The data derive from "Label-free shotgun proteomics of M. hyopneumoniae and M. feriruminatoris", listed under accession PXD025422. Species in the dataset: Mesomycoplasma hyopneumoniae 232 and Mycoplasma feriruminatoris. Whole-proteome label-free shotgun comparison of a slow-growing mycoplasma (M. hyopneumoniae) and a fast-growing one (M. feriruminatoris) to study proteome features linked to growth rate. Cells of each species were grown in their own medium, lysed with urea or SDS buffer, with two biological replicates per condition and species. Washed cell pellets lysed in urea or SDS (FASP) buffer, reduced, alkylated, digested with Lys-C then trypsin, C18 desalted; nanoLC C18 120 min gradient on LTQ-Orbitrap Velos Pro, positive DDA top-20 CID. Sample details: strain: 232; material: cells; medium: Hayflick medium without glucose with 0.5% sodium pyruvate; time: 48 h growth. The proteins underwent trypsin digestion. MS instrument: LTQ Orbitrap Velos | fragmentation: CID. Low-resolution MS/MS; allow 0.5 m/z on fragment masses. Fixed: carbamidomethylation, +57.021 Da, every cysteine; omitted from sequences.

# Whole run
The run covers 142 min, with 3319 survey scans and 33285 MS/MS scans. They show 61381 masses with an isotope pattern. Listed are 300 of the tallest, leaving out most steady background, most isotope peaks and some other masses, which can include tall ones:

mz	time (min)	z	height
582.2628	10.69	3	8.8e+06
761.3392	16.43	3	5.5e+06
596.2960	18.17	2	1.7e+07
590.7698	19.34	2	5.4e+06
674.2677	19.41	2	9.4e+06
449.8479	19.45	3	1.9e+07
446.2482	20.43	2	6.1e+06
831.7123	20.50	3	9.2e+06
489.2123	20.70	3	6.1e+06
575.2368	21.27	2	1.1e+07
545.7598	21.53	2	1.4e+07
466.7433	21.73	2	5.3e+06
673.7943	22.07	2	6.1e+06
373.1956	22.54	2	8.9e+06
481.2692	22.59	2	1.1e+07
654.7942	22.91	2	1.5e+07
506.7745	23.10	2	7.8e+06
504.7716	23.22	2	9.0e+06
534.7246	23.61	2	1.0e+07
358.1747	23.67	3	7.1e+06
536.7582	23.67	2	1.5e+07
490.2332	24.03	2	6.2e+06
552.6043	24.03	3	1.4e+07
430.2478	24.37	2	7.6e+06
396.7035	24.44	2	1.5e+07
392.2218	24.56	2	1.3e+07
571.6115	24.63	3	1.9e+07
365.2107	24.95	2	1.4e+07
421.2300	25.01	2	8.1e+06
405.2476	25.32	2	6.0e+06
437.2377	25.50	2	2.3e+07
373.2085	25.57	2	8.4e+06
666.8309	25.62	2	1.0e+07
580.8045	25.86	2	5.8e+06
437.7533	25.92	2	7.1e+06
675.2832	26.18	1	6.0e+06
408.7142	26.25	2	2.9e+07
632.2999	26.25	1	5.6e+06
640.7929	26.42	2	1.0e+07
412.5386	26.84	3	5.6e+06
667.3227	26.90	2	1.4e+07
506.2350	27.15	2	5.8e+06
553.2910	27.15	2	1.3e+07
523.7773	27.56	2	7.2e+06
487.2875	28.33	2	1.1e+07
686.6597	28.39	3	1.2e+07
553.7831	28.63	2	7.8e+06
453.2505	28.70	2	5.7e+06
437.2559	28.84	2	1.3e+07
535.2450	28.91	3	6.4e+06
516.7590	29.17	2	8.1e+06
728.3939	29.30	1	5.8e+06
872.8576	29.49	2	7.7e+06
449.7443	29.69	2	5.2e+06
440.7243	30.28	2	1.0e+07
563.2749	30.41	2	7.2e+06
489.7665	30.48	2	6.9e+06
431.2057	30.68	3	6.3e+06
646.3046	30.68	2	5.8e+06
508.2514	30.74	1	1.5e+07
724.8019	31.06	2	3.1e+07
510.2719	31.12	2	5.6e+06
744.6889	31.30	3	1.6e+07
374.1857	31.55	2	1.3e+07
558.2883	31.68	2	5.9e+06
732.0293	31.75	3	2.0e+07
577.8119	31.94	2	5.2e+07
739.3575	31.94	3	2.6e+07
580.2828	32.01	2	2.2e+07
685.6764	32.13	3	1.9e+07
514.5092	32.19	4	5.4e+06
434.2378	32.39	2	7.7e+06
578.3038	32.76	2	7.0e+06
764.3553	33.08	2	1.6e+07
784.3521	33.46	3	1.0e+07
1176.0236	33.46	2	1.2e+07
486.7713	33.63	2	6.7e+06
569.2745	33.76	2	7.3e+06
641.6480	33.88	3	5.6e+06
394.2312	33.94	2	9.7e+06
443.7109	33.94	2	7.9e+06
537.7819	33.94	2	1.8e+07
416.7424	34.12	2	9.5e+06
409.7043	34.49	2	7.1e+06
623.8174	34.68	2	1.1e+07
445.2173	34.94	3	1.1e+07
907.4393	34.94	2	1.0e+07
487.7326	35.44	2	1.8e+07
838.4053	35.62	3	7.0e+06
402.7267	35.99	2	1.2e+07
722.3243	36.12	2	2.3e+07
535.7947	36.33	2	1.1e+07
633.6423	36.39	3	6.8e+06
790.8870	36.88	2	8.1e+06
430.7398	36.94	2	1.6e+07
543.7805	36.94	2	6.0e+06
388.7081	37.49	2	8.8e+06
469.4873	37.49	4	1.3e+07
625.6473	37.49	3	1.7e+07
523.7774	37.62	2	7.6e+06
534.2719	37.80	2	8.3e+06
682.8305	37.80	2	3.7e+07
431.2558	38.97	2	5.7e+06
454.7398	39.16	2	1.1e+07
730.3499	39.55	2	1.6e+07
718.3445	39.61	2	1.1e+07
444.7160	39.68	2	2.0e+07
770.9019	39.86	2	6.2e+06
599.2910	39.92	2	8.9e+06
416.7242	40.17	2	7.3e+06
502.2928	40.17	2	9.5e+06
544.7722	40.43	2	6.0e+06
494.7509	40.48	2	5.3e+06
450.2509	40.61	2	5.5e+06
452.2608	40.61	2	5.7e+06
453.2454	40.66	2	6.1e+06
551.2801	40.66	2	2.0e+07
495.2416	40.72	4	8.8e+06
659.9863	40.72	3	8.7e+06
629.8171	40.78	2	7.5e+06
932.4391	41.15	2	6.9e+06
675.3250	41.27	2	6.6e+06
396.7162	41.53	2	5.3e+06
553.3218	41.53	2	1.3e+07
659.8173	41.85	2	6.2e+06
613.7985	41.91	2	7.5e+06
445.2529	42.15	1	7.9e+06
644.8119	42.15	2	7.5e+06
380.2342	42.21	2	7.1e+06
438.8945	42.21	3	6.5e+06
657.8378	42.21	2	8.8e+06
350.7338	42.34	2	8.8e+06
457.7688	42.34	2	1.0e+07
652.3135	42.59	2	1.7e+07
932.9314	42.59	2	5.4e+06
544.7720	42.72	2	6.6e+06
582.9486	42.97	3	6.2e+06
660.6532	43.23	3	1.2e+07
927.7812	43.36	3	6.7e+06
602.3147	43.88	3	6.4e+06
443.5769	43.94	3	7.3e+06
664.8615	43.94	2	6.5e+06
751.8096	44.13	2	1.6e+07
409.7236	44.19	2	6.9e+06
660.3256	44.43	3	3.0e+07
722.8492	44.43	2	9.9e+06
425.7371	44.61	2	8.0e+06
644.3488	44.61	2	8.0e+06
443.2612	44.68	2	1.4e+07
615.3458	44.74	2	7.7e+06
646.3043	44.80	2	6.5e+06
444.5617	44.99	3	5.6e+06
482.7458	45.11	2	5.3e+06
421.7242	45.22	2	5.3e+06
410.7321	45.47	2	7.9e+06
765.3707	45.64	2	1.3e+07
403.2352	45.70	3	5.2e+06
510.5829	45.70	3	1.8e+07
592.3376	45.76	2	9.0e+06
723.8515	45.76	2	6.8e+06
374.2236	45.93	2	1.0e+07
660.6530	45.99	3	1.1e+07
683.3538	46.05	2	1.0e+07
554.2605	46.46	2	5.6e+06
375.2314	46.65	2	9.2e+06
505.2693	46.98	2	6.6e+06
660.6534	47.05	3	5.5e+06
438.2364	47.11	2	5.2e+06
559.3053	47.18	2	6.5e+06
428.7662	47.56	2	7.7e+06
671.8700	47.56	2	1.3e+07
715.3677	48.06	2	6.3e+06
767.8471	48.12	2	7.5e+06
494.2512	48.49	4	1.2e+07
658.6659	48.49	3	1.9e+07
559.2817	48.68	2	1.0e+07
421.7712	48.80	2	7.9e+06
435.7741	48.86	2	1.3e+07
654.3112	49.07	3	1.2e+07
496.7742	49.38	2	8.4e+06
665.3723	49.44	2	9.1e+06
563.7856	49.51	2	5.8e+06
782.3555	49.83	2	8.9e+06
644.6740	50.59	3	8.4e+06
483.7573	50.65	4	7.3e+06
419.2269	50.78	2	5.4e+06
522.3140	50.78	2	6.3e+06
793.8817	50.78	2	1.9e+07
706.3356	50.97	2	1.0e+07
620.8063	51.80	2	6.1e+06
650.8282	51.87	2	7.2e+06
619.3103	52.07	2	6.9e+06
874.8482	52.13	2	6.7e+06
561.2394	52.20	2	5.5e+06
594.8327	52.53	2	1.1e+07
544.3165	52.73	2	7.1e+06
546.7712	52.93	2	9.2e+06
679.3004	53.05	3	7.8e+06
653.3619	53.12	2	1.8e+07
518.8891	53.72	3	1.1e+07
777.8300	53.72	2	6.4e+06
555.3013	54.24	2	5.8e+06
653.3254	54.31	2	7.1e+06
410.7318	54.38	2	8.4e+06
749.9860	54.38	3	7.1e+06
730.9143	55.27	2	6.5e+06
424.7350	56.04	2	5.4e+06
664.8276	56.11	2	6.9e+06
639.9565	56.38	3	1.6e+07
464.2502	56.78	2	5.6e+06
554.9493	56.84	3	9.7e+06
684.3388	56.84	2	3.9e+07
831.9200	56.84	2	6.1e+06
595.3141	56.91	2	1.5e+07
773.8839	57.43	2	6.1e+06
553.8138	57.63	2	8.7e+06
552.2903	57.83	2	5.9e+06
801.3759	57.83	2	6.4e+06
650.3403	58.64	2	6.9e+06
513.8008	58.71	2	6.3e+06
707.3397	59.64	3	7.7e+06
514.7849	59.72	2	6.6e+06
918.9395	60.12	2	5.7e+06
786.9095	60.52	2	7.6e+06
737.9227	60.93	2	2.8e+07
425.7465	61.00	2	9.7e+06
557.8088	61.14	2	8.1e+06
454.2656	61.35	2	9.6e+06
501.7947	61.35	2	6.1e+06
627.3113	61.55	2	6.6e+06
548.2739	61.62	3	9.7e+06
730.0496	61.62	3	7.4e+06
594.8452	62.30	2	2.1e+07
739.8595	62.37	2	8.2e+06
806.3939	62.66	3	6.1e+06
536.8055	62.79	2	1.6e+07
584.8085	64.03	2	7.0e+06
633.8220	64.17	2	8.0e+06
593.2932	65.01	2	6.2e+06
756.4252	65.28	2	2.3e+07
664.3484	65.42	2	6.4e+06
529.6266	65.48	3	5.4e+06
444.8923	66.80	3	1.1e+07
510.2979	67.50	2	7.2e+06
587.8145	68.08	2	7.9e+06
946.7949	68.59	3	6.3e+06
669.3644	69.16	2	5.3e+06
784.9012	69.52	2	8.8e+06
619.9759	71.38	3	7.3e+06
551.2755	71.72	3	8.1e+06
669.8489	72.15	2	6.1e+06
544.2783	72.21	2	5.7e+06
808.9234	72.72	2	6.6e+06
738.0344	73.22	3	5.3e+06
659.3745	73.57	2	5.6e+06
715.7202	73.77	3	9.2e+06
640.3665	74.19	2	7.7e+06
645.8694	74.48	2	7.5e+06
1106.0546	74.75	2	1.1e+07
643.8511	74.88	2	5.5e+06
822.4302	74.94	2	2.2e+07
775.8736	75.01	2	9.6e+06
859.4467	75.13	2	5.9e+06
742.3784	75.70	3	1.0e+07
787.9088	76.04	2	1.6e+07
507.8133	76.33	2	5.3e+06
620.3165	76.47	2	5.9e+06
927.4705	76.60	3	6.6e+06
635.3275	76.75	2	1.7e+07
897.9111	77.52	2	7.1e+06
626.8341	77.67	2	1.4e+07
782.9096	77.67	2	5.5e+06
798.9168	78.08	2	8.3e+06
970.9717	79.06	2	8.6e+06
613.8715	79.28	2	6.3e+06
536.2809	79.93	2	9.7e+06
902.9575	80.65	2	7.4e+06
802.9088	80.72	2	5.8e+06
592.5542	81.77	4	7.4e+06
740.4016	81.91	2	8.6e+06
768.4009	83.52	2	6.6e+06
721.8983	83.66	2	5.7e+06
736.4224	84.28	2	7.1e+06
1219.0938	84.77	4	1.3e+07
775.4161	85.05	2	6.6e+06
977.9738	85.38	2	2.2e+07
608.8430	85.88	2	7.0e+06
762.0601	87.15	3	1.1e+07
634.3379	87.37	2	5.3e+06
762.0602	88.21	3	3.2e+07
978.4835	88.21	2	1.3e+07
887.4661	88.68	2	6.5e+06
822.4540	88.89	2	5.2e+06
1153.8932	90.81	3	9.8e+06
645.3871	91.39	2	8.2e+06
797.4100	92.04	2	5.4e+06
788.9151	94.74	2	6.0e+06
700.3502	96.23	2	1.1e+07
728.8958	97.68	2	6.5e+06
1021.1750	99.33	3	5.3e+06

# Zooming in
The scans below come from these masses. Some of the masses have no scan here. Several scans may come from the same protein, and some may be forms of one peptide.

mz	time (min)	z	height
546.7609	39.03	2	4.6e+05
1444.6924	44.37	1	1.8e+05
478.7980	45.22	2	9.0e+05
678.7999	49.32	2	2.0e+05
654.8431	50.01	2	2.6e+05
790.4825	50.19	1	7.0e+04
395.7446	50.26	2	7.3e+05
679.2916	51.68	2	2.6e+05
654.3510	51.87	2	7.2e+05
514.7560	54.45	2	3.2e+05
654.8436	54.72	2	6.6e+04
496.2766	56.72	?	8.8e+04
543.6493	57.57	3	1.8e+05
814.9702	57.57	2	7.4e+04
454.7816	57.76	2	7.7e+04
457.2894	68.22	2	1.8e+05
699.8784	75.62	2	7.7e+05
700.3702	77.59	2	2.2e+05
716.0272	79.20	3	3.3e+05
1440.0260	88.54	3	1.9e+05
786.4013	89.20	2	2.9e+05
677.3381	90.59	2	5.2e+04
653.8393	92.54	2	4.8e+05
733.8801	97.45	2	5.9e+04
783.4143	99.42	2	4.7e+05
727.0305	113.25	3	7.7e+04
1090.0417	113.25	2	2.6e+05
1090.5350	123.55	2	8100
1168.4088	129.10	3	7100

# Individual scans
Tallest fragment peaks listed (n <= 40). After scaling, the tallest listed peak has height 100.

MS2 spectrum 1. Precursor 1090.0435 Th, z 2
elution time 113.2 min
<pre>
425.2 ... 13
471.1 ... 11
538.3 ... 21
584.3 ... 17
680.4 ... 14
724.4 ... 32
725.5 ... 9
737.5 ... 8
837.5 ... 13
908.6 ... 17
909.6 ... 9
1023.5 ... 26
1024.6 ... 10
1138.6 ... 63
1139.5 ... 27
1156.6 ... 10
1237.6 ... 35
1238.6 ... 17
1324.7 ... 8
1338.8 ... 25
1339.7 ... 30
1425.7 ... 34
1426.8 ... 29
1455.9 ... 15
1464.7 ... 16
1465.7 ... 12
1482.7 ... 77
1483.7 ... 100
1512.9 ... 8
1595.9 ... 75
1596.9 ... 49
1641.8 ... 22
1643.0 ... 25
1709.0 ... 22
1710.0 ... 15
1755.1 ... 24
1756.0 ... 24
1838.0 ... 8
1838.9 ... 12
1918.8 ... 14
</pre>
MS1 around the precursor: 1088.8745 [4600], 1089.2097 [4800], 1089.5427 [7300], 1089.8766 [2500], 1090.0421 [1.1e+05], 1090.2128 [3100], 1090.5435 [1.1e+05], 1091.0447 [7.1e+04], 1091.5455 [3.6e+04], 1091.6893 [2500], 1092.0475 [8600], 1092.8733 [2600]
Peak annotations: y14 = 1482.7; y15 = 1595.9; y10 = 1138.6; y15 isotope = 1596.9; y11 = 1237.6; y13 = 1425.7; y6 = 724.4; y13 isotope = 1426.8; y10 isotope = 1139.5; y9 = 1023.5; b16 isotope = 1643.0; y12 = 1338.8; b17 isotope = 1756.0; b17 = 1755.1; y16 = 1709.0; b16 = 1641.8; y4 = 538.3; y8 = 908.6; y11 isotope = 1238.6; b5 = 584.3; y14-H2O = 1464.7; y16 isotope = 1710.0; b14 = 1455.9; b6-NH3 = 680.4; y7 = 837.5; y3 = 425.2; b11 = 1156.6; y8 isotope = 909.6; y6 isotope = 725.5; b15 = 1512.9; y17 = 1838.0; b7-NH3 = 737.5; b13-H2O = 1324.7
Ranked matches:
* NNLEIIGSTVDDALGEIYDK (secure)
Protein: tRNA N6-adenosine threonylcarbamoyltransferase (tsaD, Q5ZZQ1, Mesomycoplasma hyopneumoniae)

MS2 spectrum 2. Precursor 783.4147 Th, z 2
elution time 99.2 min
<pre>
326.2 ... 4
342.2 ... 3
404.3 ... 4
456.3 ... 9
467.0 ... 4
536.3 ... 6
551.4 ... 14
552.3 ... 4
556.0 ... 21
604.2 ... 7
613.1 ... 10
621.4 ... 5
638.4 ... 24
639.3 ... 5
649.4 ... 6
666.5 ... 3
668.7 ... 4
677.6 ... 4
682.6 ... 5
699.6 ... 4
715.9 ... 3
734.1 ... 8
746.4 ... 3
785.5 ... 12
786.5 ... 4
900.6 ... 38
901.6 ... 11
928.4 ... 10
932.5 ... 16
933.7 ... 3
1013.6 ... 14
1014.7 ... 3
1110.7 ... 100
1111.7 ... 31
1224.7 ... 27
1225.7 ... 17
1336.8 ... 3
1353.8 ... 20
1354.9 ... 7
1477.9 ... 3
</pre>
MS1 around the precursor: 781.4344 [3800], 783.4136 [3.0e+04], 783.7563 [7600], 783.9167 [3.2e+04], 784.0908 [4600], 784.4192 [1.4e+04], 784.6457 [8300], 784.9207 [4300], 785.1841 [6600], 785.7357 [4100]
Peak annotations: y10 = 1110.7; y8 = 900.6; y10 isotope = 1111.7; y11 = 1224.7; y6 = 638.4; y10^2 = 556.0; y12 = 1353.8; y11 isotope = 1225.7; y5 = 551.4; y9 = 1013.6; y7 = 785.5; y8 isotope = 901.6; y11^2 = 613.1; b8 = 928.4; b4 = 456.3; y13^2 = 734.1; y12 isotope = 1354.9; b6-NH3 = 649.4; b5-NH3 = 536.3; y6-NH3 = 621.4; y6 isotope = 639.3; y7 isotope = 786.5; y12^2 = 677.6; y4 = 404.3; y5 isotope = 552.3; b6 = 666.5; b3 = 342.2; y12-NH3 = 1336.8; y9 isotope = 1014.7
Ranked matches:
* VLENPLDFSFSGLK (secure)
Protein: tRNA N6-adenosine threonylcarbamoyltransferase (tsaD, Q5ZZQ1, Mesomycoplasma hyopneumoniae)

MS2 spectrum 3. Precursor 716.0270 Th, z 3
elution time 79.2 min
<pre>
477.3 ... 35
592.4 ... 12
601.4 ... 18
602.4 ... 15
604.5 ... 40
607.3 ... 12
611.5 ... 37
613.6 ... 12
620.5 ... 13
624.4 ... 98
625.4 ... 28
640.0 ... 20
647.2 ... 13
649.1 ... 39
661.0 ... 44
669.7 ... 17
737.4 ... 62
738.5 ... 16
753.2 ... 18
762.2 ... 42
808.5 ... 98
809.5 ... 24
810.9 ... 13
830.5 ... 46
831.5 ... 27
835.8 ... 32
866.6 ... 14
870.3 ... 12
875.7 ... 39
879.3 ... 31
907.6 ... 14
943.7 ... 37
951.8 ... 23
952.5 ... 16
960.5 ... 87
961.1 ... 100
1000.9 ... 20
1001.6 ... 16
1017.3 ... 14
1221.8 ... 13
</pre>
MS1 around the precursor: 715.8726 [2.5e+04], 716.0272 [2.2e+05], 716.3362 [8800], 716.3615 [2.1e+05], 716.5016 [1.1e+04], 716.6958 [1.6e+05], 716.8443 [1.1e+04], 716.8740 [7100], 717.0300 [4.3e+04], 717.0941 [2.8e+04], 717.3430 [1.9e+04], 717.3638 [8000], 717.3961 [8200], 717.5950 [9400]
Peak annotations: y7 = 808.5; y5 = 624.4; y18^2 = 960.5; y6 = 737.4; b13-H2O^2 = 661.0; b15^2 = 762.2; y16^2 = 875.7; b18^2 = 943.7; b12-H2O^2 = 611.5; y4 = 477.3; b16^2 = 835.8; b17^2 = 879.3; y5 isotope = 625.4; y7 isotope = 809.5; b19^2 = 1000.9; b15-H2O^2 = 753.2; b13^2 = 669.7; y6 isotope = 738.5; y16-H2O^2 = 866.6; y19^2 = 1017.3; y8 = 907.6; b12^2 = 620.5; y15^2 = 810.9; y5-NH3 = 607.3; b17-H2O^2 = 870.3
Ranked matches:
* ILGIETSHDDASVALFSENK (secure)
Protein: tRNA N6-adenosine threonylcarbamoyltransferase (tsaD, Q5ZZQ1, Mesomycoplasma hyopneumoniae)

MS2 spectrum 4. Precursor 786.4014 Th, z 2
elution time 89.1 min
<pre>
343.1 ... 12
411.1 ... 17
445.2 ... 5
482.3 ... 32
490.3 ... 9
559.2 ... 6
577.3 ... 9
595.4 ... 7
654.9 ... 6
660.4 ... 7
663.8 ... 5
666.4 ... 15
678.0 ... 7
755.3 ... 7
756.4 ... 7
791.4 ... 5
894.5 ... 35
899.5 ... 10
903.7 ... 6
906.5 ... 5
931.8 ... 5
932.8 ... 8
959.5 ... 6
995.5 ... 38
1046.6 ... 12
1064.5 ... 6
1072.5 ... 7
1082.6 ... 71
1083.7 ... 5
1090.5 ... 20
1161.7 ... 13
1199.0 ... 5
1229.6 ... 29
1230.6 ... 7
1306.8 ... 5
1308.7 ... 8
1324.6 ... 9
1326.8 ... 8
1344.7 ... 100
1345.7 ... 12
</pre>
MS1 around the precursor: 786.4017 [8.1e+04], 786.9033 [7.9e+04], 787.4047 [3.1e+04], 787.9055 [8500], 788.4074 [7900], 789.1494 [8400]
Peak annotations: y12 = 1344.7; y10 = 1082.6; y9 = 995.5; y8 = 894.5; y4 = 482.3; y11 = 1229.6; b10 = 1090.5; y3 = 411.1; y6 = 666.4; b11 = 1161.7; b3 = 343.1; y12 isotope = 1345.7; b12 = 1324.6; b4 = 490.3; b5 or y5-H2O = 577.3; y12-H2O = 1326.8; y5 = 595.4; y11 isotope = 1230.6; b10-H2O = 1072.5; b6-H2O = 660.4; y10-H2O = 1064.5; b5-H2O = 559.2; b9-H2O = 959.5; b8 = 906.5; y10 isotope = 1083.7; b7 = 791.4
Ranked matches:
* NIDFSTIDAIAYTK (secure)
Protein: tRNA N6-adenosine threonylcarbamoyltransferase (tsaD, Q5ZZQ1, Mesomycoplasma hyopneumoniae)

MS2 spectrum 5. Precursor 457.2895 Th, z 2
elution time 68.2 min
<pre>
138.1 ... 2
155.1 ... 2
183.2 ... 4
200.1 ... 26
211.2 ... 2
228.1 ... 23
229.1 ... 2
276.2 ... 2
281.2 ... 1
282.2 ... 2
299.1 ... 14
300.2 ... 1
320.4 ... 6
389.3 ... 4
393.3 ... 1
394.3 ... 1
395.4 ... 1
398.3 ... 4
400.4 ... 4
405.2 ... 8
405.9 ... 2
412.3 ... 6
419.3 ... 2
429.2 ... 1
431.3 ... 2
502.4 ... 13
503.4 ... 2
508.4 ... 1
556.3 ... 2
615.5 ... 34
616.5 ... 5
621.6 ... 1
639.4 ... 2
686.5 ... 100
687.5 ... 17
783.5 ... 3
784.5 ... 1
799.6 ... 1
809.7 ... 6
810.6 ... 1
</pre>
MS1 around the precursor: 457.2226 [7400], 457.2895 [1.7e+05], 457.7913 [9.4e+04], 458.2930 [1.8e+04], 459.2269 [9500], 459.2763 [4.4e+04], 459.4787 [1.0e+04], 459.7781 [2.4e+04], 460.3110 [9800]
Peak annotations: y6 = 686.5; y5 = 615.5; a2 = 200.1; b2 = 228.1; y6 isotope = 687.5; b3 = 299.1; y4 = 502.4; b4 = 412.3; y5 isotope = 616.5; y3 = 389.3; y7^2 = 400.4; b3-NH3 = 282.2; y4 isotope = 503.4; y2 = 276.2
Ranked matches:
* NLAIILEK (secure)
Protein: tRNA N6-adenosine threonylcarbamoyltransferase (tsaD, Q5ZZQ1, Mesomycoplasma hyopneumoniae)

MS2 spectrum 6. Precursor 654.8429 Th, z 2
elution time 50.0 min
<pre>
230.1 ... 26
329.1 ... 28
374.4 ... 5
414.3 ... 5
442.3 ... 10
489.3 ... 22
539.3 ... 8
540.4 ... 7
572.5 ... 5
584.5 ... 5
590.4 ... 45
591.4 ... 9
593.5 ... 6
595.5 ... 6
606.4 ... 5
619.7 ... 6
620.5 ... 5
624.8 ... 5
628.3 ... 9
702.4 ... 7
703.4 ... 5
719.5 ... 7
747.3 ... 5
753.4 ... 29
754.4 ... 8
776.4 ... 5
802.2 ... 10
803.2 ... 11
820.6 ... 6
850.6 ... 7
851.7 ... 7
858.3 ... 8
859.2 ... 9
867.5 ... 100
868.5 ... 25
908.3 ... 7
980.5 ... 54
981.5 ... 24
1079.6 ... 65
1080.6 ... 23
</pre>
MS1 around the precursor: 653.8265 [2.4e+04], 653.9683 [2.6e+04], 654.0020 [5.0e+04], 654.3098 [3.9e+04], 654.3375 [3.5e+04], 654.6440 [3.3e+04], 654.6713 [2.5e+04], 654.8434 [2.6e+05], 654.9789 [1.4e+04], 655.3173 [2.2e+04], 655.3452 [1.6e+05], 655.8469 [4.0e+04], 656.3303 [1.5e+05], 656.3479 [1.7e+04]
Peak annotations: y7 = 867.5; y9 = 1079.6; y8 = 980.5; y5 = 590.4; y6 = 753.4; b3 = 329.1; b2 = 230.1; y7 isotope = 868.5; y8 isotope = 981.5; y9 isotope = 1080.6; y4 = 489.3; b4 = 442.3; y5 isotope = 591.4; b5-NH3 = 539.3; y6 isotope = 754.4; y7-NH3 = 850.6; b6 = 719.5; b6-NH3 = 702.4; b7 = 820.6; a4 = 414.3; y3 = 374.4
Ranked matches:
* TQVINYTN[+0.9840]NLK (favoured)
* TQVINYTNN[+0.9840]LK (outside chance)
Protein: tRNA N6-adenosine threonylcarbamoyltransferase (tsaD, Q5ZZQ1, Mesomycoplasma hyopneumoniae)

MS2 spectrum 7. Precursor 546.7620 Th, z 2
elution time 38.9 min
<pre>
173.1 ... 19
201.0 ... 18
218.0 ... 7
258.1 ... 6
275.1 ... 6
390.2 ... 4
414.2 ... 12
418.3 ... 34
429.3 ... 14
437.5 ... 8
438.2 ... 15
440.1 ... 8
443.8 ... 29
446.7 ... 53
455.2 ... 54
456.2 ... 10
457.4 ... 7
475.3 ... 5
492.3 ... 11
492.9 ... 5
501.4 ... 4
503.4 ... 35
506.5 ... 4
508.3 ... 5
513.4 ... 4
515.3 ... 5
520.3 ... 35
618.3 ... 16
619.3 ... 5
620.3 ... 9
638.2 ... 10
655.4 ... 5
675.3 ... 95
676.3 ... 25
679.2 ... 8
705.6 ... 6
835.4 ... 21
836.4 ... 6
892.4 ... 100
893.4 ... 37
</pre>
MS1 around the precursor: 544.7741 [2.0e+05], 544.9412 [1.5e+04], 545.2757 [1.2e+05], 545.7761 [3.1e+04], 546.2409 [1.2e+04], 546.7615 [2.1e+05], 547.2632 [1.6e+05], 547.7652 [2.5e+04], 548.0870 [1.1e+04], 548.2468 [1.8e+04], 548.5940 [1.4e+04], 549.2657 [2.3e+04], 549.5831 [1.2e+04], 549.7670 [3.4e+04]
Peak annotations: y9 = 892.4; y7 = 675.3; y5 = 455.2; y9^2 = 446.7; y9 isotope = 893.4; y10^2 = 503.4; b4 or y8^2 = 418.3; y7 isotope = 676.3; y8 = 835.4; a2 = 173.1; b2 = 201.0; y6 = 618.3; y5-NH3 = 438.2; y5 isotope = 456.2; b6 = 638.2; b6-H2O = 620.3; y8 isotope = 836.4; b3 = 258.1; b5 = 475.3; y6 isotope = 619.3; a4 = 390.2
Ranked matches:
* SLGCGYPGGPK (secure)
Protein: tRNA N6-adenosine threonylcarbamoyltransferase (tsaD, Q5ZZQ1, Mesomycoplasma hyopneumoniae)

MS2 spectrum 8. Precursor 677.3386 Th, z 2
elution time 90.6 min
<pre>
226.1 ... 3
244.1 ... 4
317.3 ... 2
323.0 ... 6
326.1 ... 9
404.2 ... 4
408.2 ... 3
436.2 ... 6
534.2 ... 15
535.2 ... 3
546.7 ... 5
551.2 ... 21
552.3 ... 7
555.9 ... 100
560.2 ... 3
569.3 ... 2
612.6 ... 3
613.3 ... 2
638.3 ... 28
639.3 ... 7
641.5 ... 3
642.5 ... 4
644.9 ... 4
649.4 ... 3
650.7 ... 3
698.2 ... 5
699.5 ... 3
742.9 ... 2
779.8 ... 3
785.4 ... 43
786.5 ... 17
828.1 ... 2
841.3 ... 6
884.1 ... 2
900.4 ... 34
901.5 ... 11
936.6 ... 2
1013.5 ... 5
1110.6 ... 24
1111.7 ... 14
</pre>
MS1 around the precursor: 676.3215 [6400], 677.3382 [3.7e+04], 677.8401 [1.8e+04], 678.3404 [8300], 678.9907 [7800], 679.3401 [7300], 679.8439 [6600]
Relative to scan 2, this peptide measures about 212.15 Da lighter. Recurring here: that scan's y4, y6, y7, y8, y9, y10 and y10^2. Moved by the same mass: that scan's b4 to 244.1 (b2 here).
Peak annotations: y10^2 = 555.9; y7 = 785.4; y8 = 900.4; y6 = 638.3; y10 = 1110.6; b5-H2O or y5 = 551.2; y7 isotope = 786.5; y5-NH3 = 534.2; y10 isotope = 1111.7; y8 isotope = 901.5; y6 isotope = 639.3; b4-H2O = 436.2; b3-H2O = 323.0; b6-H2O = 698.2; y9 = 1013.5; b2 = 244.1; y4 = 404.2; b2-H2O = 226.1; y5-NH3 isotope = 535.2; y3 = 317.3; b5 = 569.3
Ranked matches:
* ENPLDFSFSGLK (secure)
Protein: tRNA N6-adenosine threonylcarbamoyltransferase (tsaD, Q5ZZQ1, Mesomycoplasma hyopneumoniae)

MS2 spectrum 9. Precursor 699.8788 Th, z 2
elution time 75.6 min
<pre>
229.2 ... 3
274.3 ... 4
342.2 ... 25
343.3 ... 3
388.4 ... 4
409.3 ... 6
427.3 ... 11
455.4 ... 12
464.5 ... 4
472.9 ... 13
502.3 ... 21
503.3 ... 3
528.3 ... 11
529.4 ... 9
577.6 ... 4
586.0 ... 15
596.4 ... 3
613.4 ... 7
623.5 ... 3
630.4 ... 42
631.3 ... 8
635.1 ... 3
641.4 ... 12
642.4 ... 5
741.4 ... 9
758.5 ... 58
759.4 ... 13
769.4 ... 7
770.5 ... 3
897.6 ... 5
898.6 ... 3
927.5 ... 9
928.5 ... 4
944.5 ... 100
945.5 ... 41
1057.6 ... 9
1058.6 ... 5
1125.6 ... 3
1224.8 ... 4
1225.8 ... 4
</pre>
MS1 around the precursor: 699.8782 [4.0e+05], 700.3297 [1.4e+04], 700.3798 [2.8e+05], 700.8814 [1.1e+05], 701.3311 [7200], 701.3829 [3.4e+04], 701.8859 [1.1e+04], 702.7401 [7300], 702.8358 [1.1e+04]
Peak annotations: y7 = 944.5; y6 = 758.5; y5 = 630.4; y7 isotope = 945.5; b3 = 342.2; y4 = 502.3; y9^2 = 586.0; y7^2 = 472.9; y6 isotope = 759.4; b5 = 641.4; b4 = 455.4; a4 = 427.3; y8 = 1057.6; y7-NH3 = 927.5; y6-NH3 = 741.4; y5 isotope = 631.3; b6 = 769.4; b5 isotope = 642.4; y8 isotope = 1058.6; b7 = 897.6; y3 = 388.4; b10 = 1224.8; y7-NH3 isotope = 928.5; y2 = 274.3; b7 isotope = 898.6; b2 = 229.2; b5-H2O = 623.5; b6 isotope = 770.5; y4 isotope = 503.3; b9 = 1125.6
Ranked matches:
* IDLIWQQNNVR (secure)
Protein: tRNA N6-adenosine threonylcarbamoyltransferase (tsaD, Q5ZZQ1, Mesomycoplasma hyopneumoniae)

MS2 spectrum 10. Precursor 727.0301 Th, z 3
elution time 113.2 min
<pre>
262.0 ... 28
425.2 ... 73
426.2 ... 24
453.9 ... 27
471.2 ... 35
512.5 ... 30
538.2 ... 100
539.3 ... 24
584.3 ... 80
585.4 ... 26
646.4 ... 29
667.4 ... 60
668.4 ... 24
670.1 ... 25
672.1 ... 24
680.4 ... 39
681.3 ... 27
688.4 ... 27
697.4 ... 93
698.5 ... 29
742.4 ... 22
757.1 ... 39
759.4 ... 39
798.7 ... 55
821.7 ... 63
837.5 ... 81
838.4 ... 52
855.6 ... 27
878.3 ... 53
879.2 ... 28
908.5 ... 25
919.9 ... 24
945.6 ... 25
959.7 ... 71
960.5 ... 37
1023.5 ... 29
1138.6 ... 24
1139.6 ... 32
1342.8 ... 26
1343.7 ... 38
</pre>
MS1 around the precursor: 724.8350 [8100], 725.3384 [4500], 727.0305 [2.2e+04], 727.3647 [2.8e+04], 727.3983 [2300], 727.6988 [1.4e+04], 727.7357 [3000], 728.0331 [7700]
Same neutral mass as scan 1, in a different charge state and at about the same time. Recurring here: that scan's b5, y3, y4, y7, y8 and y9.
Peak annotations: y4 = 538.2; b6 = 697.4; y7 = 837.5; b5 = 584.3; y3 = 425.2; b18^2 = 959.7; b16^2 = 821.7; y5 = 667.4; y15^2 = 798.7; b17^2 = 878.3; y7 isotope = 838.4; b15^2 = 757.1; b6-NH3 = 680.4; b4 = 471.2; b10-H2O^2 or y9^2 = 512.5; y9 = 1023.5; b6 isotope = 698.5; y2 = 262.0; b5 isotope = 585.4; b13 = 1342.8; y12^2 = 670.1; y8 = 908.5; y4 isotope = 539.3; y17^2 = 919.9; b13^2 = 672.1; y5 isotope = 668.4; y3 isotope = 426.2; y10 or b11-H2O = 1138.6
Ranked matches:
* NNLEIIGSTVDDALGEIYDK (secure)
Protein: tRNA N6-adenosine threonylcarbamoyltransferase (tsaD, Q5ZZQ1, Mesomycoplasma hyopneumoniae)

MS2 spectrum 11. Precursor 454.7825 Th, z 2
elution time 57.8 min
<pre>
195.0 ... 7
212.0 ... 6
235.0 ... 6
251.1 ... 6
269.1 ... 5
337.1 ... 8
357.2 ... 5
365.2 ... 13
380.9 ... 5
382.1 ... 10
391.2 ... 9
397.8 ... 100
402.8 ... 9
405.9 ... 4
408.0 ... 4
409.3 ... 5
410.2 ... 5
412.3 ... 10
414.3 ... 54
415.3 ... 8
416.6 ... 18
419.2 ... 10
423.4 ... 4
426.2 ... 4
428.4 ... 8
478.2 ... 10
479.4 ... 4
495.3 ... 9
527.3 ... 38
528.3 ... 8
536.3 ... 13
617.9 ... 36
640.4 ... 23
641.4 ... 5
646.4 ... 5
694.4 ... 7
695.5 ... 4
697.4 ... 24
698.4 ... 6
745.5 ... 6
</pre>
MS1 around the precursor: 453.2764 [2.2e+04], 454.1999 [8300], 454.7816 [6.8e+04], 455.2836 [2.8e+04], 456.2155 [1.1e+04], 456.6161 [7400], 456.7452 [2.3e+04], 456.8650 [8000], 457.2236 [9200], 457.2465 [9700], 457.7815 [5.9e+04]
Peak annotations: y8^2 = 397.8; y4 = 414.3; y5 = 527.3; y7 = 697.4; y6 = 640.4; b4-NH3 = 365.2; b5-NH3 = 478.2; b4 = 382.1; b5 = 495.3; y4 isotope = 415.3; y5 isotope = 528.3; b2-NH3 = 195.0; y7 isotope = 698.4; b3-H2O = 251.1; b2 = 212.0; b8-NH3 = 745.5; y6 isotope = 641.4; b3 = 269.1; y3 = 357.2; b5-NH3 isotope = 479.4
Ranked matches:
* NPGLIGPLK (secure)
Protein: tRNA N6-adenosine threonylcarbamoyltransferase (tsaD, Q5ZZQ1, Mesomycoplasma hyopneumoniae)

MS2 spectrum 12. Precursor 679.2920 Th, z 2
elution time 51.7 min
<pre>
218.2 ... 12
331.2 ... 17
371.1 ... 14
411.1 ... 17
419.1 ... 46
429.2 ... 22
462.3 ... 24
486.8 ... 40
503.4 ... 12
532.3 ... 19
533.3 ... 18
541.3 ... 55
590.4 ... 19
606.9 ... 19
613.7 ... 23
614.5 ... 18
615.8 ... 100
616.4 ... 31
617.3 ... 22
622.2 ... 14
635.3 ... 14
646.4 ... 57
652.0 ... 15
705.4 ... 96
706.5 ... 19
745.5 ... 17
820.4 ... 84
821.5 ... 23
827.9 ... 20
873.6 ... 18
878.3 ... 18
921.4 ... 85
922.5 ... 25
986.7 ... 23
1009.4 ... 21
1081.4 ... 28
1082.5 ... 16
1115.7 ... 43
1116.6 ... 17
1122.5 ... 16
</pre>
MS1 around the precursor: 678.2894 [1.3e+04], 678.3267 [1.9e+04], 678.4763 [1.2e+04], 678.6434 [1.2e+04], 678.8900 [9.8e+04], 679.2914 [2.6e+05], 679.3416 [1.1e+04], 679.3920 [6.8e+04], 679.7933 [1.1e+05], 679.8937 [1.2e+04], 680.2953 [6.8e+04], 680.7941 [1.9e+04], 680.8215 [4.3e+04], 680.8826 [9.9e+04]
Peak annotations: y7 = 705.4; y9 = 921.4; y8 = 820.4; y10^2 = 541.3; b3-H2O = 419.1; y10 = 1081.4; y9 isotope = 922.5; y4 = 462.3; y8 isotope = 821.5; b9-H2O = 1009.4; y7 isotope = 706.5; y6 = 590.4; y5 = 533.3; b8-H2O = 878.3; y3 = 331.2; y8^2 = 411.1; y10 isotope = 1082.5; b5-H2O = 635.3; y2 = 218.2
Ranked matches:
* EFCTDN[+0.9840]GAMIAK (secure)
Protein: tRNA N6-adenosine threonylcarbamoyltransferase (tsaD, Q5ZZQ1, Mesomycoplasma hyopneumoniae)

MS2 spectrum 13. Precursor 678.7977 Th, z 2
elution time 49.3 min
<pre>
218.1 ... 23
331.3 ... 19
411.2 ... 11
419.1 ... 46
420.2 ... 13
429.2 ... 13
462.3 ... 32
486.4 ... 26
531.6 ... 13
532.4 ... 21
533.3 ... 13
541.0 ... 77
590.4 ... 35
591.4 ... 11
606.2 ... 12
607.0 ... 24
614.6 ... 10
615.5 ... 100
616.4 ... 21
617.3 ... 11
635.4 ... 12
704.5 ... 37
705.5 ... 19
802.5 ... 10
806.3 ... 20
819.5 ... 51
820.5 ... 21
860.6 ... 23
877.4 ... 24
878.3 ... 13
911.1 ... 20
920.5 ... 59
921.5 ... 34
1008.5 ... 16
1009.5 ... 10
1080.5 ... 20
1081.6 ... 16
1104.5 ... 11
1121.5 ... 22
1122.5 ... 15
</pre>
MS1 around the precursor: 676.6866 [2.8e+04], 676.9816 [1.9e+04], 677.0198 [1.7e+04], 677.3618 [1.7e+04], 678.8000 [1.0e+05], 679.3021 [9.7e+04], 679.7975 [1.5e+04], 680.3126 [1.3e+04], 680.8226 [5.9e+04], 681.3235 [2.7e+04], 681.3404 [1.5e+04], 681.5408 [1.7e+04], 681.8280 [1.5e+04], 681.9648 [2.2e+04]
Compared with scan 12, this peptide measures about 0.99 Da lighter. Recurring here: scan 12's y2, y3, y4, y5, y6 and y10^2.
Peak annotations: y10^2 = 541.0; y9 = 920.5; y8 = 819.5; b3-H2O = 419.1; y7 = 704.5; y6 = 590.4; y9 isotope = 921.5; y4 = 462.3; b8-H2O = 877.4; y2 = 218.1; b10-H2O = 1121.5; y8 isotope = 820.5; y10 = 1080.5; b7-H2O = 806.3; y3 = 331.3; y7 isotope = 705.5; y10 isotope = 1081.6; y5 = 533.3; b3-H2O isotope = 420.2; b5-H2O = 635.4; y6 isotope = 591.4; y8-NH3 = 802.5
Ranked matches:
* EFCTDNGAMIAK (secure)
Protein: tRNA N6-adenosine threonylcarbamoyltransferase (tsaD, Q5ZZQ1, Mesomycoplasma hyopneumoniae)

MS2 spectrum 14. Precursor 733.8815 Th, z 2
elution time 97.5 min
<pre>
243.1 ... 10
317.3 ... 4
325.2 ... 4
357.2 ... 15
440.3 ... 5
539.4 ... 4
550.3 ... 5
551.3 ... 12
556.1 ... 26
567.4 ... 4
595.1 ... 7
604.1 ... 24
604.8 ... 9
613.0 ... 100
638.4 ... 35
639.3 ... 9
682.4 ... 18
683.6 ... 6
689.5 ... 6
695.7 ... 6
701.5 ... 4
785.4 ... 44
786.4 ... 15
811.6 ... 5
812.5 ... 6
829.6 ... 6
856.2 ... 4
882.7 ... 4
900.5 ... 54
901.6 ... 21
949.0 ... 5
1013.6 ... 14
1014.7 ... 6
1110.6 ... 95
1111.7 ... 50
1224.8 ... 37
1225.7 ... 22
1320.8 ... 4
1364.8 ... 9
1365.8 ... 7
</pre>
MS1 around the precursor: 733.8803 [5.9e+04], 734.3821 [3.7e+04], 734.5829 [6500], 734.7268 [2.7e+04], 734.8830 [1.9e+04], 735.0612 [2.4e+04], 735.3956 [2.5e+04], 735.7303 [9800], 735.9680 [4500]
Relative to scan 2, this peptide measures about 99.07 Da lighter. Recurring here: that scan's y6, y7, y8, y9, y10, y10^2, y11 and y11^2. Shifted by that mass: that scan's b3 to 243.1 (b2 here), b4 to 357.2 (b3 here), b6 to 567.4 (b5 here), b8 to 829.6 (b7 here).
Peak annotations: y11^2 = 613.0; y10 = 1110.6; y8 = 900.5; y10 isotope = 1111.7; y7 = 785.4; y11 = 1224.8; y6 = 638.4; y10^2 = 556.1; y11-H2O^2 = 604.1; y11 isotope = 1225.7; y8 isotope = 901.6; b6 = 682.4; y7 isotope = 786.4; b3 = 357.2; y9 = 1013.6; y5 = 551.3; b2 = 243.1; y6 isotope = 639.3; b7 = 829.6; b6 isotope = 683.6; b7-NH3 = 812.5; y9 isotope = 1014.7; b5-NH3 = 550.3; b5 = 567.4; a5 = 539.4; b12 = 1320.8; y3 = 317.3
Ranked matches:
* LENPLDFSFSGLK (secure)
Protein: tRNA N6-adenosine threonylcarbamoyltransferase (tsaD, Q5ZZQ1, Mesomycoplasma hyopneumoniae)

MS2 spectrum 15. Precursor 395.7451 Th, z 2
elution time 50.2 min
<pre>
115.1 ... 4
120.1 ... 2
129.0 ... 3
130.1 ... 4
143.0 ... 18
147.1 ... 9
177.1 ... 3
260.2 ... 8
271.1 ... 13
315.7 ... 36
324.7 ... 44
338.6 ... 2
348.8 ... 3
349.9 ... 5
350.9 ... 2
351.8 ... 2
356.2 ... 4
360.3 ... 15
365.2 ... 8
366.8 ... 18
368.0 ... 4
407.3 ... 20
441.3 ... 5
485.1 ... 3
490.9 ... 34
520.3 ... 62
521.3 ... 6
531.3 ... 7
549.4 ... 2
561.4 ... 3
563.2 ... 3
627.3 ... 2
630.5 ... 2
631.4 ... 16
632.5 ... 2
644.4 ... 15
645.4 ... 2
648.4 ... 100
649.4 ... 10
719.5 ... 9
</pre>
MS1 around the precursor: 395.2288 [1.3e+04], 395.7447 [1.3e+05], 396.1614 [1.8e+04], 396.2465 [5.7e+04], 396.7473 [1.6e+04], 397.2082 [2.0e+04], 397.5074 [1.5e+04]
Peak annotations: y5 = 648.4; y4 = 520.3; y5^2 = 324.7; y3 = 407.3; b2 = 143.0; y5-NH3 = 631.4; b6 = 644.4; y6^2 = 360.3; b3 = 271.1; y5 isotope = 649.4; y6 = 719.5; y1 = 147.1; y2 = 260.2; b5 = 531.3; y4 isotope = 521.3; a2 = 115.1; a4 = 356.2; y1-NH3 = 130.1; y1-H2O = 129.0; y5-NH3 isotope = 632.5; b6-NH3 = 627.3; immonium F = 120.1; b6 isotope = 645.4; y5-H2O = 630.5
Ranked matches:
* AAQIFLK (secure)
Protein: tRNA N6-adenosine threonylcarbamoyltransferase (tsaD, Q5ZZQ1, Mesomycoplasma hyopneumoniae)

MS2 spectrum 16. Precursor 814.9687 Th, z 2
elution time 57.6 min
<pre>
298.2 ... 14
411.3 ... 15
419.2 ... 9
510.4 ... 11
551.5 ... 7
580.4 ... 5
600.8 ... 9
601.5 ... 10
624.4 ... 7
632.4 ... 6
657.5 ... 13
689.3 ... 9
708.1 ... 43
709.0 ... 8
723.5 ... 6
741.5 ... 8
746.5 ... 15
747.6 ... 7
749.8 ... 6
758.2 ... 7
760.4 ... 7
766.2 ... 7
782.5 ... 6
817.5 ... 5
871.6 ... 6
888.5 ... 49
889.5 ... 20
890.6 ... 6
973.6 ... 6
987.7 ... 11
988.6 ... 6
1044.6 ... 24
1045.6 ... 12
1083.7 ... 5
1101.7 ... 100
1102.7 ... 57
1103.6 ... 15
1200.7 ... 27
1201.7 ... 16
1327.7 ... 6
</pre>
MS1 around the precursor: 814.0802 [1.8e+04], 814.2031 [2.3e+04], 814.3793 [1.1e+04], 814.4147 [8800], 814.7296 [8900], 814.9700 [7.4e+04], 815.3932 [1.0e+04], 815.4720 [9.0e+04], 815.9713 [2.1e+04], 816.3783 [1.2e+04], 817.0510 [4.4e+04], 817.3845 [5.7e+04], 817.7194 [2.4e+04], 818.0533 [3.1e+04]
Peak annotations: y11 = 1101.7; y11 isotope = 1102.7; y8 = 888.5; y14^2 = 708.1; y12 = 1200.7; y10 = 1044.6; y8 isotope = 889.5; y12 isotope = 1201.7; y6 = 746.5; b4-H2O = 411.3; b3-H2O = 298.2; y13^2 = 657.5; y10 isotope = 1045.6; y9 = 987.7; b5-H2O = 510.4; y12^2 = 600.8; b8 = 741.5; y11^2 = 551.5; b7-H2O = 624.4; y6 isotope = 747.6; b8-H2O = 723.5; y8-NH3 = 871.6; y5 = 632.4; y9 isotope = 988.6; y11-H2O = 1083.7; y7 = 817.5
Ranked matches:
* TITLVGGVAANSEIRK (secure)
Protein: tRNA N6-adenosine threonylcarbamoyltransferase (tsaD, Q5ZZQ1, Mesomycoplasma hyopneumoniae)

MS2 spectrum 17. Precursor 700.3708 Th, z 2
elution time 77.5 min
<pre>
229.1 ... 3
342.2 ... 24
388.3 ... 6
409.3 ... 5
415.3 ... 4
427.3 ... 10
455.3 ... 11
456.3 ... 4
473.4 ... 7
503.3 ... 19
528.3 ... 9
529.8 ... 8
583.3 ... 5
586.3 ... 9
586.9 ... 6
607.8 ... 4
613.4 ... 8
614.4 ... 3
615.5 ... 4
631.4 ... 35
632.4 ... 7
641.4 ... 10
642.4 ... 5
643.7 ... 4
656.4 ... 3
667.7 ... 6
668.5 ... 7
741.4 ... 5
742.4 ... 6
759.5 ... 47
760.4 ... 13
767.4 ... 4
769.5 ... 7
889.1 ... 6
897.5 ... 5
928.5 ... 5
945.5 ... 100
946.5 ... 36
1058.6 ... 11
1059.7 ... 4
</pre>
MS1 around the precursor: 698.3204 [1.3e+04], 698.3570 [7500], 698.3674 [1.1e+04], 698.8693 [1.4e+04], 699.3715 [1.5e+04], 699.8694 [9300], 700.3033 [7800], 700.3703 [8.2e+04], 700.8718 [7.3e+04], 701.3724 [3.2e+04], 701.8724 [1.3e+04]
Compared with scan 9, the neutral mass is about 0.98 Da heavier. Shared peaks include that scan's b3, b4, b5, b6, b7, y3, y7^2 and y9^2.
Peak annotations: y7 = 945.5; y6 = 759.5; y7 isotope = 946.5; y5 = 631.4; b3 = 342.2; y4 = 503.3; y6 isotope = 760.4; y8 = 1058.6; b4 = 455.3; a4 = 427.3; b5 = 641.4; y9^2 = 586.3; y8^2 = 529.8; b6 = 769.5; y5 isotope = 632.4; y7^2 = 473.4; y6-NH3 = 742.4; y3 = 388.3; y7-NH3 = 928.5; b7 = 897.5; b5 isotope = 642.4; y8 isotope = 1059.7; b4 isotope = 456.3; b2 = 229.1
Ranked matches:
* IDLIWQQN[+0.9840]NVR (probable)
* IDLIWQQNN[+0.9840]VR (outside chance)
Protein: tRNA N6-adenosine threonylcarbamoyltransferase (tsaD, Q5ZZQ1, Mesomycoplasma hyopneumoniae)

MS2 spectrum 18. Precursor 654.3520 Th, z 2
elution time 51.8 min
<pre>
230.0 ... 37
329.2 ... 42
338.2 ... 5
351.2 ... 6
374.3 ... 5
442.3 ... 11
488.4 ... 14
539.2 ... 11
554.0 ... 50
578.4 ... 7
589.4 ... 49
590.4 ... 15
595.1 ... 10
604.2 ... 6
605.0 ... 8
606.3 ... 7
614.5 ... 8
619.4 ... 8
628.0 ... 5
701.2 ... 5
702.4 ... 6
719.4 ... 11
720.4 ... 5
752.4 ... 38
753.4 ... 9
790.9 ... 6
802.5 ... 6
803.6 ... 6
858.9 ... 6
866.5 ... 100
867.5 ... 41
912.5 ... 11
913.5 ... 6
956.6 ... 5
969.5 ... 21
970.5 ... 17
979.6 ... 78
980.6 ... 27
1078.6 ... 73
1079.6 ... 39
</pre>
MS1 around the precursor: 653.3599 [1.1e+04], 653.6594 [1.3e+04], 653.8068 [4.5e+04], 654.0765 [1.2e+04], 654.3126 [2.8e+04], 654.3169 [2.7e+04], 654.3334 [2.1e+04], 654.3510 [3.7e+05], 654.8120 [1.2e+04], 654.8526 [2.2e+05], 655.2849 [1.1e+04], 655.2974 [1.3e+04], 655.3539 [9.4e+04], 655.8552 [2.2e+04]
Peak annotations: y7 = 866.5; y8 = 979.6; y9 = 1078.6; y5 = 589.4; b3 = 329.2; y7 isotope = 867.5; y9 isotope = 1079.6; y6 = 752.4; b2 = 230.0; y8 isotope = 980.6; y5 isotope = 590.4; y4 = 488.4; b6 = 719.4; b4 = 442.3; y10-H2O^2 = 595.1; y6 isotope = 753.4; b6-NH3 = 702.4; b7-H2O = 802.5; y10^2 = 604.2; b6 isotope = 720.4; y3 = 374.3
Ranked matches:
* TQVINYTNNLK (secure)
Protein: tRNA N6-adenosine threonylcarbamoyltransferase (tsaD, Q5ZZQ1, Mesomycoplasma hyopneumoniae)

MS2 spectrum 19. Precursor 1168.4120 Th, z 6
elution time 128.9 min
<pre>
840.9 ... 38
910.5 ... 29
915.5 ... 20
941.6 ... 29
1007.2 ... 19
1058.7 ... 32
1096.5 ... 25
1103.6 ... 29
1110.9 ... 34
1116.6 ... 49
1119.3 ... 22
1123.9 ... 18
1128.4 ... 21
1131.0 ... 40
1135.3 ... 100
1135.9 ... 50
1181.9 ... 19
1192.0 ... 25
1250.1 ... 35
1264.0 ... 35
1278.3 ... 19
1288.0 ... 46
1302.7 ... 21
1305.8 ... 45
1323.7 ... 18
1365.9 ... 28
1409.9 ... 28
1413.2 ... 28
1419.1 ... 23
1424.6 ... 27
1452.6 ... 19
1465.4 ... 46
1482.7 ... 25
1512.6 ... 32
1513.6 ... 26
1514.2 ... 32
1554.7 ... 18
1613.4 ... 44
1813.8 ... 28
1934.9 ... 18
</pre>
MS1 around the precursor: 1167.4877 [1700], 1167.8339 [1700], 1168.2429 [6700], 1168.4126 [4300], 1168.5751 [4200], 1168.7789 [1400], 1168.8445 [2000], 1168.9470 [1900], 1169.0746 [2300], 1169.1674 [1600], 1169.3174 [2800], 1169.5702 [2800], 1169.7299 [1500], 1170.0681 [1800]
Peak annotations: none
Ranked matches: no confident match

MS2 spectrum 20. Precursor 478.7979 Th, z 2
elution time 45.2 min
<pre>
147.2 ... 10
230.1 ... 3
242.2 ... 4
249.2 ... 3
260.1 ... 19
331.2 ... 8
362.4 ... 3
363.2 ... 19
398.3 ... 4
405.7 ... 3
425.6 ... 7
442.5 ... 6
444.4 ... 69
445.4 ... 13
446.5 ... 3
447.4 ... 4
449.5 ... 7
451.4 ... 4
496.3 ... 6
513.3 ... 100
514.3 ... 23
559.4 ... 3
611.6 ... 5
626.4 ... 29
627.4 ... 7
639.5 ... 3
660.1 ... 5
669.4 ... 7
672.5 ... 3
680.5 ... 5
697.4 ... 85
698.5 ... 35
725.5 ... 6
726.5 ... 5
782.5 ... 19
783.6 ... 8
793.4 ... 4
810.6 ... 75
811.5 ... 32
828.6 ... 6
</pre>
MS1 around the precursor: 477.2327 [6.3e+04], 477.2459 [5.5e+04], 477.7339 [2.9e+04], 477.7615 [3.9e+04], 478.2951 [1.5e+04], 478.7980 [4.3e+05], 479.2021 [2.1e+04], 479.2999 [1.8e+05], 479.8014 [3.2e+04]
Peak annotations: b4 = 513.3; b6 = 697.4; b7 = 810.6; y4 = 444.4; b6 isotope = 698.5; b7 isotope = 811.5; b5 = 626.4; b4 isotope = 514.3; y2 = 260.1; y7-H2O or a7 = 782.5; y4 isotope = 445.4; y1 = 147.2; y3 = 331.2; a6 = 669.4; b5 isotope = 627.4; b4-NH3 = 496.3; b6-NH3 = 680.5; b3 = 398.3; b7-NH3 = 793.4; y2-H2O = 242.2; y5 = 559.4; y6 = 672.5
Ranked matches:
* RQLDLALK (secure)
Protein: tRNA N6-adenosine threonylcarbamoyltransferase (tsaD, Q5ZZQ1, Mesomycoplasma hyopneumoniae)

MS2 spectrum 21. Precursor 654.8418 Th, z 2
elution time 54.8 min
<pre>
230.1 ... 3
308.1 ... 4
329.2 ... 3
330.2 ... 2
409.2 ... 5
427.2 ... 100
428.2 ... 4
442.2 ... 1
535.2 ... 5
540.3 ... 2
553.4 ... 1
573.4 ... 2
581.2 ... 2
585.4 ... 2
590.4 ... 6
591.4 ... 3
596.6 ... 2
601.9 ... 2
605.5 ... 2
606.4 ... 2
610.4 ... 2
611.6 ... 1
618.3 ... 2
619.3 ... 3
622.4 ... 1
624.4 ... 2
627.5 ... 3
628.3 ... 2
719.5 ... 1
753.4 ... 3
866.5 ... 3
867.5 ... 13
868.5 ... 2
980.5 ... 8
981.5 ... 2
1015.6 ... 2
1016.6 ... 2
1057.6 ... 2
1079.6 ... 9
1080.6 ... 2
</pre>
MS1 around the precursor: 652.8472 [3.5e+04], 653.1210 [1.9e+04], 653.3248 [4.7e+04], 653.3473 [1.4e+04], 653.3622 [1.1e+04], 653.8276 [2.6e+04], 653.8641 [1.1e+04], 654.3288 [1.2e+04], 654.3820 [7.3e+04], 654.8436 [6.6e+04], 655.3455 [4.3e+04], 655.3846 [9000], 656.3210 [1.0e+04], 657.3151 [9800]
Peak annotations: y7 = 867.5; y9 = 1079.6; y8 = 980.5; y5 = 590.4; y6 = 753.4; b2 = 230.1; b3 = 329.2; y5 isotope = 591.4; y7 isotope = 868.5; y9 isotope = 1080.6; y8 isotope = 981.5
Ranked matches:
* TQVINYTNN[+0.9840]LK (uncertain)
* TQVINYTN[+0.9840]NLK (uncertain)
Protein: tRNA N6-adenosine threonylcarbamoyltransferase (tsaD, Q5ZZQ1, Mesomycoplasma hyopneumoniae)

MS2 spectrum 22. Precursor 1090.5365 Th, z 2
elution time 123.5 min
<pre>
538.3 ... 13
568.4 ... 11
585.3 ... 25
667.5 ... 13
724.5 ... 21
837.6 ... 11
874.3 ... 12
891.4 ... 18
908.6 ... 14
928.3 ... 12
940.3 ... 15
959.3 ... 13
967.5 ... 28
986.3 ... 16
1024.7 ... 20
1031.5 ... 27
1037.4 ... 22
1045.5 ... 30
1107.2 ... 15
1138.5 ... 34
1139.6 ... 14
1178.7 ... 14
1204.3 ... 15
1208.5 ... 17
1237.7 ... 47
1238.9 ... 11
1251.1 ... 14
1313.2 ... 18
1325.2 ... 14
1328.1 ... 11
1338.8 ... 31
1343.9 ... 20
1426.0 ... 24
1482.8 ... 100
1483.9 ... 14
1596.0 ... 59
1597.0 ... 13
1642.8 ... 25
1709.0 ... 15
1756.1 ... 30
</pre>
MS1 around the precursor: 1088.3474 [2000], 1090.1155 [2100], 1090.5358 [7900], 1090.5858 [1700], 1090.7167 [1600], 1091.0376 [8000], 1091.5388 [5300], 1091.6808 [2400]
Against scan 1, this peptide measures about 0.99 Da heavier. The peaks in common include that scan's y8, y10, y11, y12, y13, y14, y15 and y16.
Peak annotations: y14 = 1482.8; y15 = 1596.0; y11 = 1237.7; y10 = 1138.5; y12 = 1338.8; b17 = 1756.1; b5 = 585.3; b16 = 1642.8; y13 = 1426.0; y6 = 724.5; b10-H2O = 1024.7; b13 = 1343.9; y16 = 1709.0; y14 isotope = 1483.9; y10 isotope = 1139.6; y8 = 908.6; y5 = 667.5; y4 = 538.3; y15 isotope = 1597.0; b5-NH3 = 568.4; y7 = 837.6; y11 isotope = 1238.9
Ranked matches:
* N[+0.9840]NLEIIGSTVDDALGEIYDK (uncertain)
* NN[+0.9840]LEIIGSTVDDALGEIYDK (uncertain)
Protein: tRNA N6-adenosine threonylcarbamoyltransferase (tsaD, Q5ZZQ1, Mesomycoplasma hyopneumoniae)

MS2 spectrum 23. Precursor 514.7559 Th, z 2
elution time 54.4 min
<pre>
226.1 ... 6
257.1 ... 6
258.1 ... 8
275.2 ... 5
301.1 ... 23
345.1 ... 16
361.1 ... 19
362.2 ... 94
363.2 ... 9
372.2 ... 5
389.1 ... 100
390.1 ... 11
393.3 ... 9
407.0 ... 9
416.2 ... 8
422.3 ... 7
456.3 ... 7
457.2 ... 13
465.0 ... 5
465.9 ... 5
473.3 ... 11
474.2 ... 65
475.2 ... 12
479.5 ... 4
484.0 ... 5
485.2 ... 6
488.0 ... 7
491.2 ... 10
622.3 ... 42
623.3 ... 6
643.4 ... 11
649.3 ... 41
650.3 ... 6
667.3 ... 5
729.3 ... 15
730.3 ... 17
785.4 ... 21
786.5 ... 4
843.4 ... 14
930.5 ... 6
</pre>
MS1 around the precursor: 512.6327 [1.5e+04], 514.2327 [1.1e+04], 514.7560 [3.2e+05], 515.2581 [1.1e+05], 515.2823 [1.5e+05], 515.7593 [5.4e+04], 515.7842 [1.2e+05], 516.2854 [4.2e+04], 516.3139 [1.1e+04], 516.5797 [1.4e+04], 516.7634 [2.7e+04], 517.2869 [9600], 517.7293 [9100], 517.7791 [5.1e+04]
Peak annotations: b3-H2O = 389.1; y3 = 362.2; y5 = 622.3; b5-H2O = 649.3; y6 = 785.4; y3-NH3 = 345.1; y4-H2O = 491.2; y3 isotope = 363.2; b3 = 407.0; y6^2 = 393.3; y2-NH3 = 258.1; y5 isotope = 623.3; y2-H2O = 257.1; b2-H2O = 226.1; y2 = 275.2; b5 = 667.3; y6 isotope = 786.5
Ranked matches:
* ENYLFSQK (favoured)
Protein: tRNA N6-adenosine threonylcarbamoyltransferase (tsaD, Q5ZZQ1, Mesomycoplasma hyopneumoniae), if the peptide is right

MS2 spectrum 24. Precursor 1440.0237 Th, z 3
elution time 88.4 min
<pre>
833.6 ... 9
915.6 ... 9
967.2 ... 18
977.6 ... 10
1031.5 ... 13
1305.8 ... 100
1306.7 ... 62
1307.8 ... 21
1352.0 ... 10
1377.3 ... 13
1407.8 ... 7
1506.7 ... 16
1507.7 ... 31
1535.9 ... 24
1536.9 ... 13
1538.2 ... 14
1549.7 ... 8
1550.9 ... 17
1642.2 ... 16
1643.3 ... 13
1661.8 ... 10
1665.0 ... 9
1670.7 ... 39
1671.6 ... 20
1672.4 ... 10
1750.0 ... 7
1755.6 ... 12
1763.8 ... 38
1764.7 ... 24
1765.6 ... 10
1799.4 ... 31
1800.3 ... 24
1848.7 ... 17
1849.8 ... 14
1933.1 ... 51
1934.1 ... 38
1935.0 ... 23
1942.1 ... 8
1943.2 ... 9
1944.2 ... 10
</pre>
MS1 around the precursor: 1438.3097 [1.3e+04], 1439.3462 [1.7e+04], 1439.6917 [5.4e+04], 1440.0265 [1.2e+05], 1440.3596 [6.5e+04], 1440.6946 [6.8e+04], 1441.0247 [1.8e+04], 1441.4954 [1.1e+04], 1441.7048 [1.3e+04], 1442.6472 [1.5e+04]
Peak annotations: none
Ranked matches: none found

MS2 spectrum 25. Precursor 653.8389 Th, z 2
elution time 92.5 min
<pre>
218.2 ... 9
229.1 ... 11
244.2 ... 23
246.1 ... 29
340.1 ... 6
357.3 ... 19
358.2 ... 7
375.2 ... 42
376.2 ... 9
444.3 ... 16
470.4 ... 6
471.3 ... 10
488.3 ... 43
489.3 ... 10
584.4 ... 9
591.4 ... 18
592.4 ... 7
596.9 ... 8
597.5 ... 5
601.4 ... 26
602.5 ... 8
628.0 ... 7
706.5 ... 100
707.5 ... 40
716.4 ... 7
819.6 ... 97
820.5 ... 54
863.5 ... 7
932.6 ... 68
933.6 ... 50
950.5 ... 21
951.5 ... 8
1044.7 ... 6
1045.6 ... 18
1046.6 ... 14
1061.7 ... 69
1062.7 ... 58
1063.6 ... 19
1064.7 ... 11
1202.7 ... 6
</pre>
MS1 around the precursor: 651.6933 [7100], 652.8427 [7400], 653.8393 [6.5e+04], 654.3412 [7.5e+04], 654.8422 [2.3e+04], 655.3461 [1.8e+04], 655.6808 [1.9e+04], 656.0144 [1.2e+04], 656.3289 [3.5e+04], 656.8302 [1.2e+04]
Peak annotations: y6 = 706.5; y7 = 819.6; y9 = 1061.7; y8 = 932.6; y9 isotope = 1062.7; y7 isotope = 820.5; y8 isotope = 933.6; b4 = 488.3; b3 = 375.2; y6 isotope = 707.5; b2 = 246.1; b5 = 601.4; y2 = 244.2; b8 = 950.5; b9 = 1063.6; y3 = 357.3; b9-H2O = 1045.6; y5 = 591.4; y4 = 444.3; b9-H2O isotope = 1046.6; b2-NH3 = 229.1; b9 isotope = 1064.7; b4-NH3 = 471.3; b4 isotope = 489.3; b5-NH3 = 584.4; a2 = 218.2; b3 isotope = 376.2; b5 isotope = 602.5; b8 isotope = 951.5; y10^2 = 596.9; y5 isotope = 592.4; b7 = 863.5; b6 = 716.4; y3-NH3 = 340.1; b4-H2O = 470.4; y9-NH3 = 1044.7
Ranked matches:
* NMELIDFSLPK (secure)
Protein: tRNA N6-adenosine threonylcarbamoyltransferase (tsaD, Q5ZZQ1, Mesomycoplasma hyopneumoniae)

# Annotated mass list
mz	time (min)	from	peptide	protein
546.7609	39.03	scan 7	SLGCGYPGGPK	tsaD
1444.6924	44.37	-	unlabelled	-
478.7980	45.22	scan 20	RQLDLALK	tsaD
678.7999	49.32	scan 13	EFCTDNGAMIAK	tsaD
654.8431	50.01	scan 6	TQVINYTN[+0.9840]NLK (site uncertain)	tsaD
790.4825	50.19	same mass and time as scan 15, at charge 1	AAQIFLK	tsaD
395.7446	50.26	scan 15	AAQIFLK	tsaD
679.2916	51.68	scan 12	EFCTDN[+0.9840]GAMIAK	tsaD
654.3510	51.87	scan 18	TQVINYTNNLK	tsaD
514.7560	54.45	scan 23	ENYLFSQK (uncertain)	tsaD, if the peptide is right
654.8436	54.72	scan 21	TQVINYTNN[+0.9840]LK (site uncertain)	tsaD
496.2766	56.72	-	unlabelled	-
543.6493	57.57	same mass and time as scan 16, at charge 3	TITLVGGVAANSEIRK	tsaD
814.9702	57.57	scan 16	TITLVGGVAANSEIRK	tsaD
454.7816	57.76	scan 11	NPGLIGPLK	tsaD
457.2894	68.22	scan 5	NLAIILEK	tsaD
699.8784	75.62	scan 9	IDLIWQQNNVR	tsaD
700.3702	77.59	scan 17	IDLIWQQN[+0.9840]NVR (site uncertain)	tsaD
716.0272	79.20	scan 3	ILGIETSHDDASVALFSENK	tsaD
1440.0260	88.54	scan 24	unlabelled	-
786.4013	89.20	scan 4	NIDFSTIDAIAYTK	tsaD
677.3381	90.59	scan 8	ENPLDFSFSGLK	tsaD
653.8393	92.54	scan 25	NMELIDFSLPK	tsaD
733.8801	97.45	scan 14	LENPLDFSFSGLK	tsaD
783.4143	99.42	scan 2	VLENPLDFSFSGLK	tsaD
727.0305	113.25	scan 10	NNLEIIGSTVDDALGEIYDK	tsaD
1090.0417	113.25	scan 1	NNLEIIGSTVDDALGEIYDK	tsaD
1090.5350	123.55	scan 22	N[+0.9840]NLEIIGSTVDDALGEIYDK (site uncertain)	tsaD
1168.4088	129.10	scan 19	unlabelled	-

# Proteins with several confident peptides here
- Scans 1, 2, 3, 4, 5, 6, 7, 8, 9, 10, 11, 12, 13, 14, 15, 16, 17, 18, 20, 21, 22 and 25: 16 peptides of tRNA N6-adenosine threonylcarbamoyltransferase (tsaD, Q5ZZQ1, Mesomycoplasma hyopneumoniae). These scans cover residues 3-22, 53-60, 65-87, 146-165, 169-226, 253-260, 267-282 and 299-317 of its 322 residues. Scan 23 may belong here too.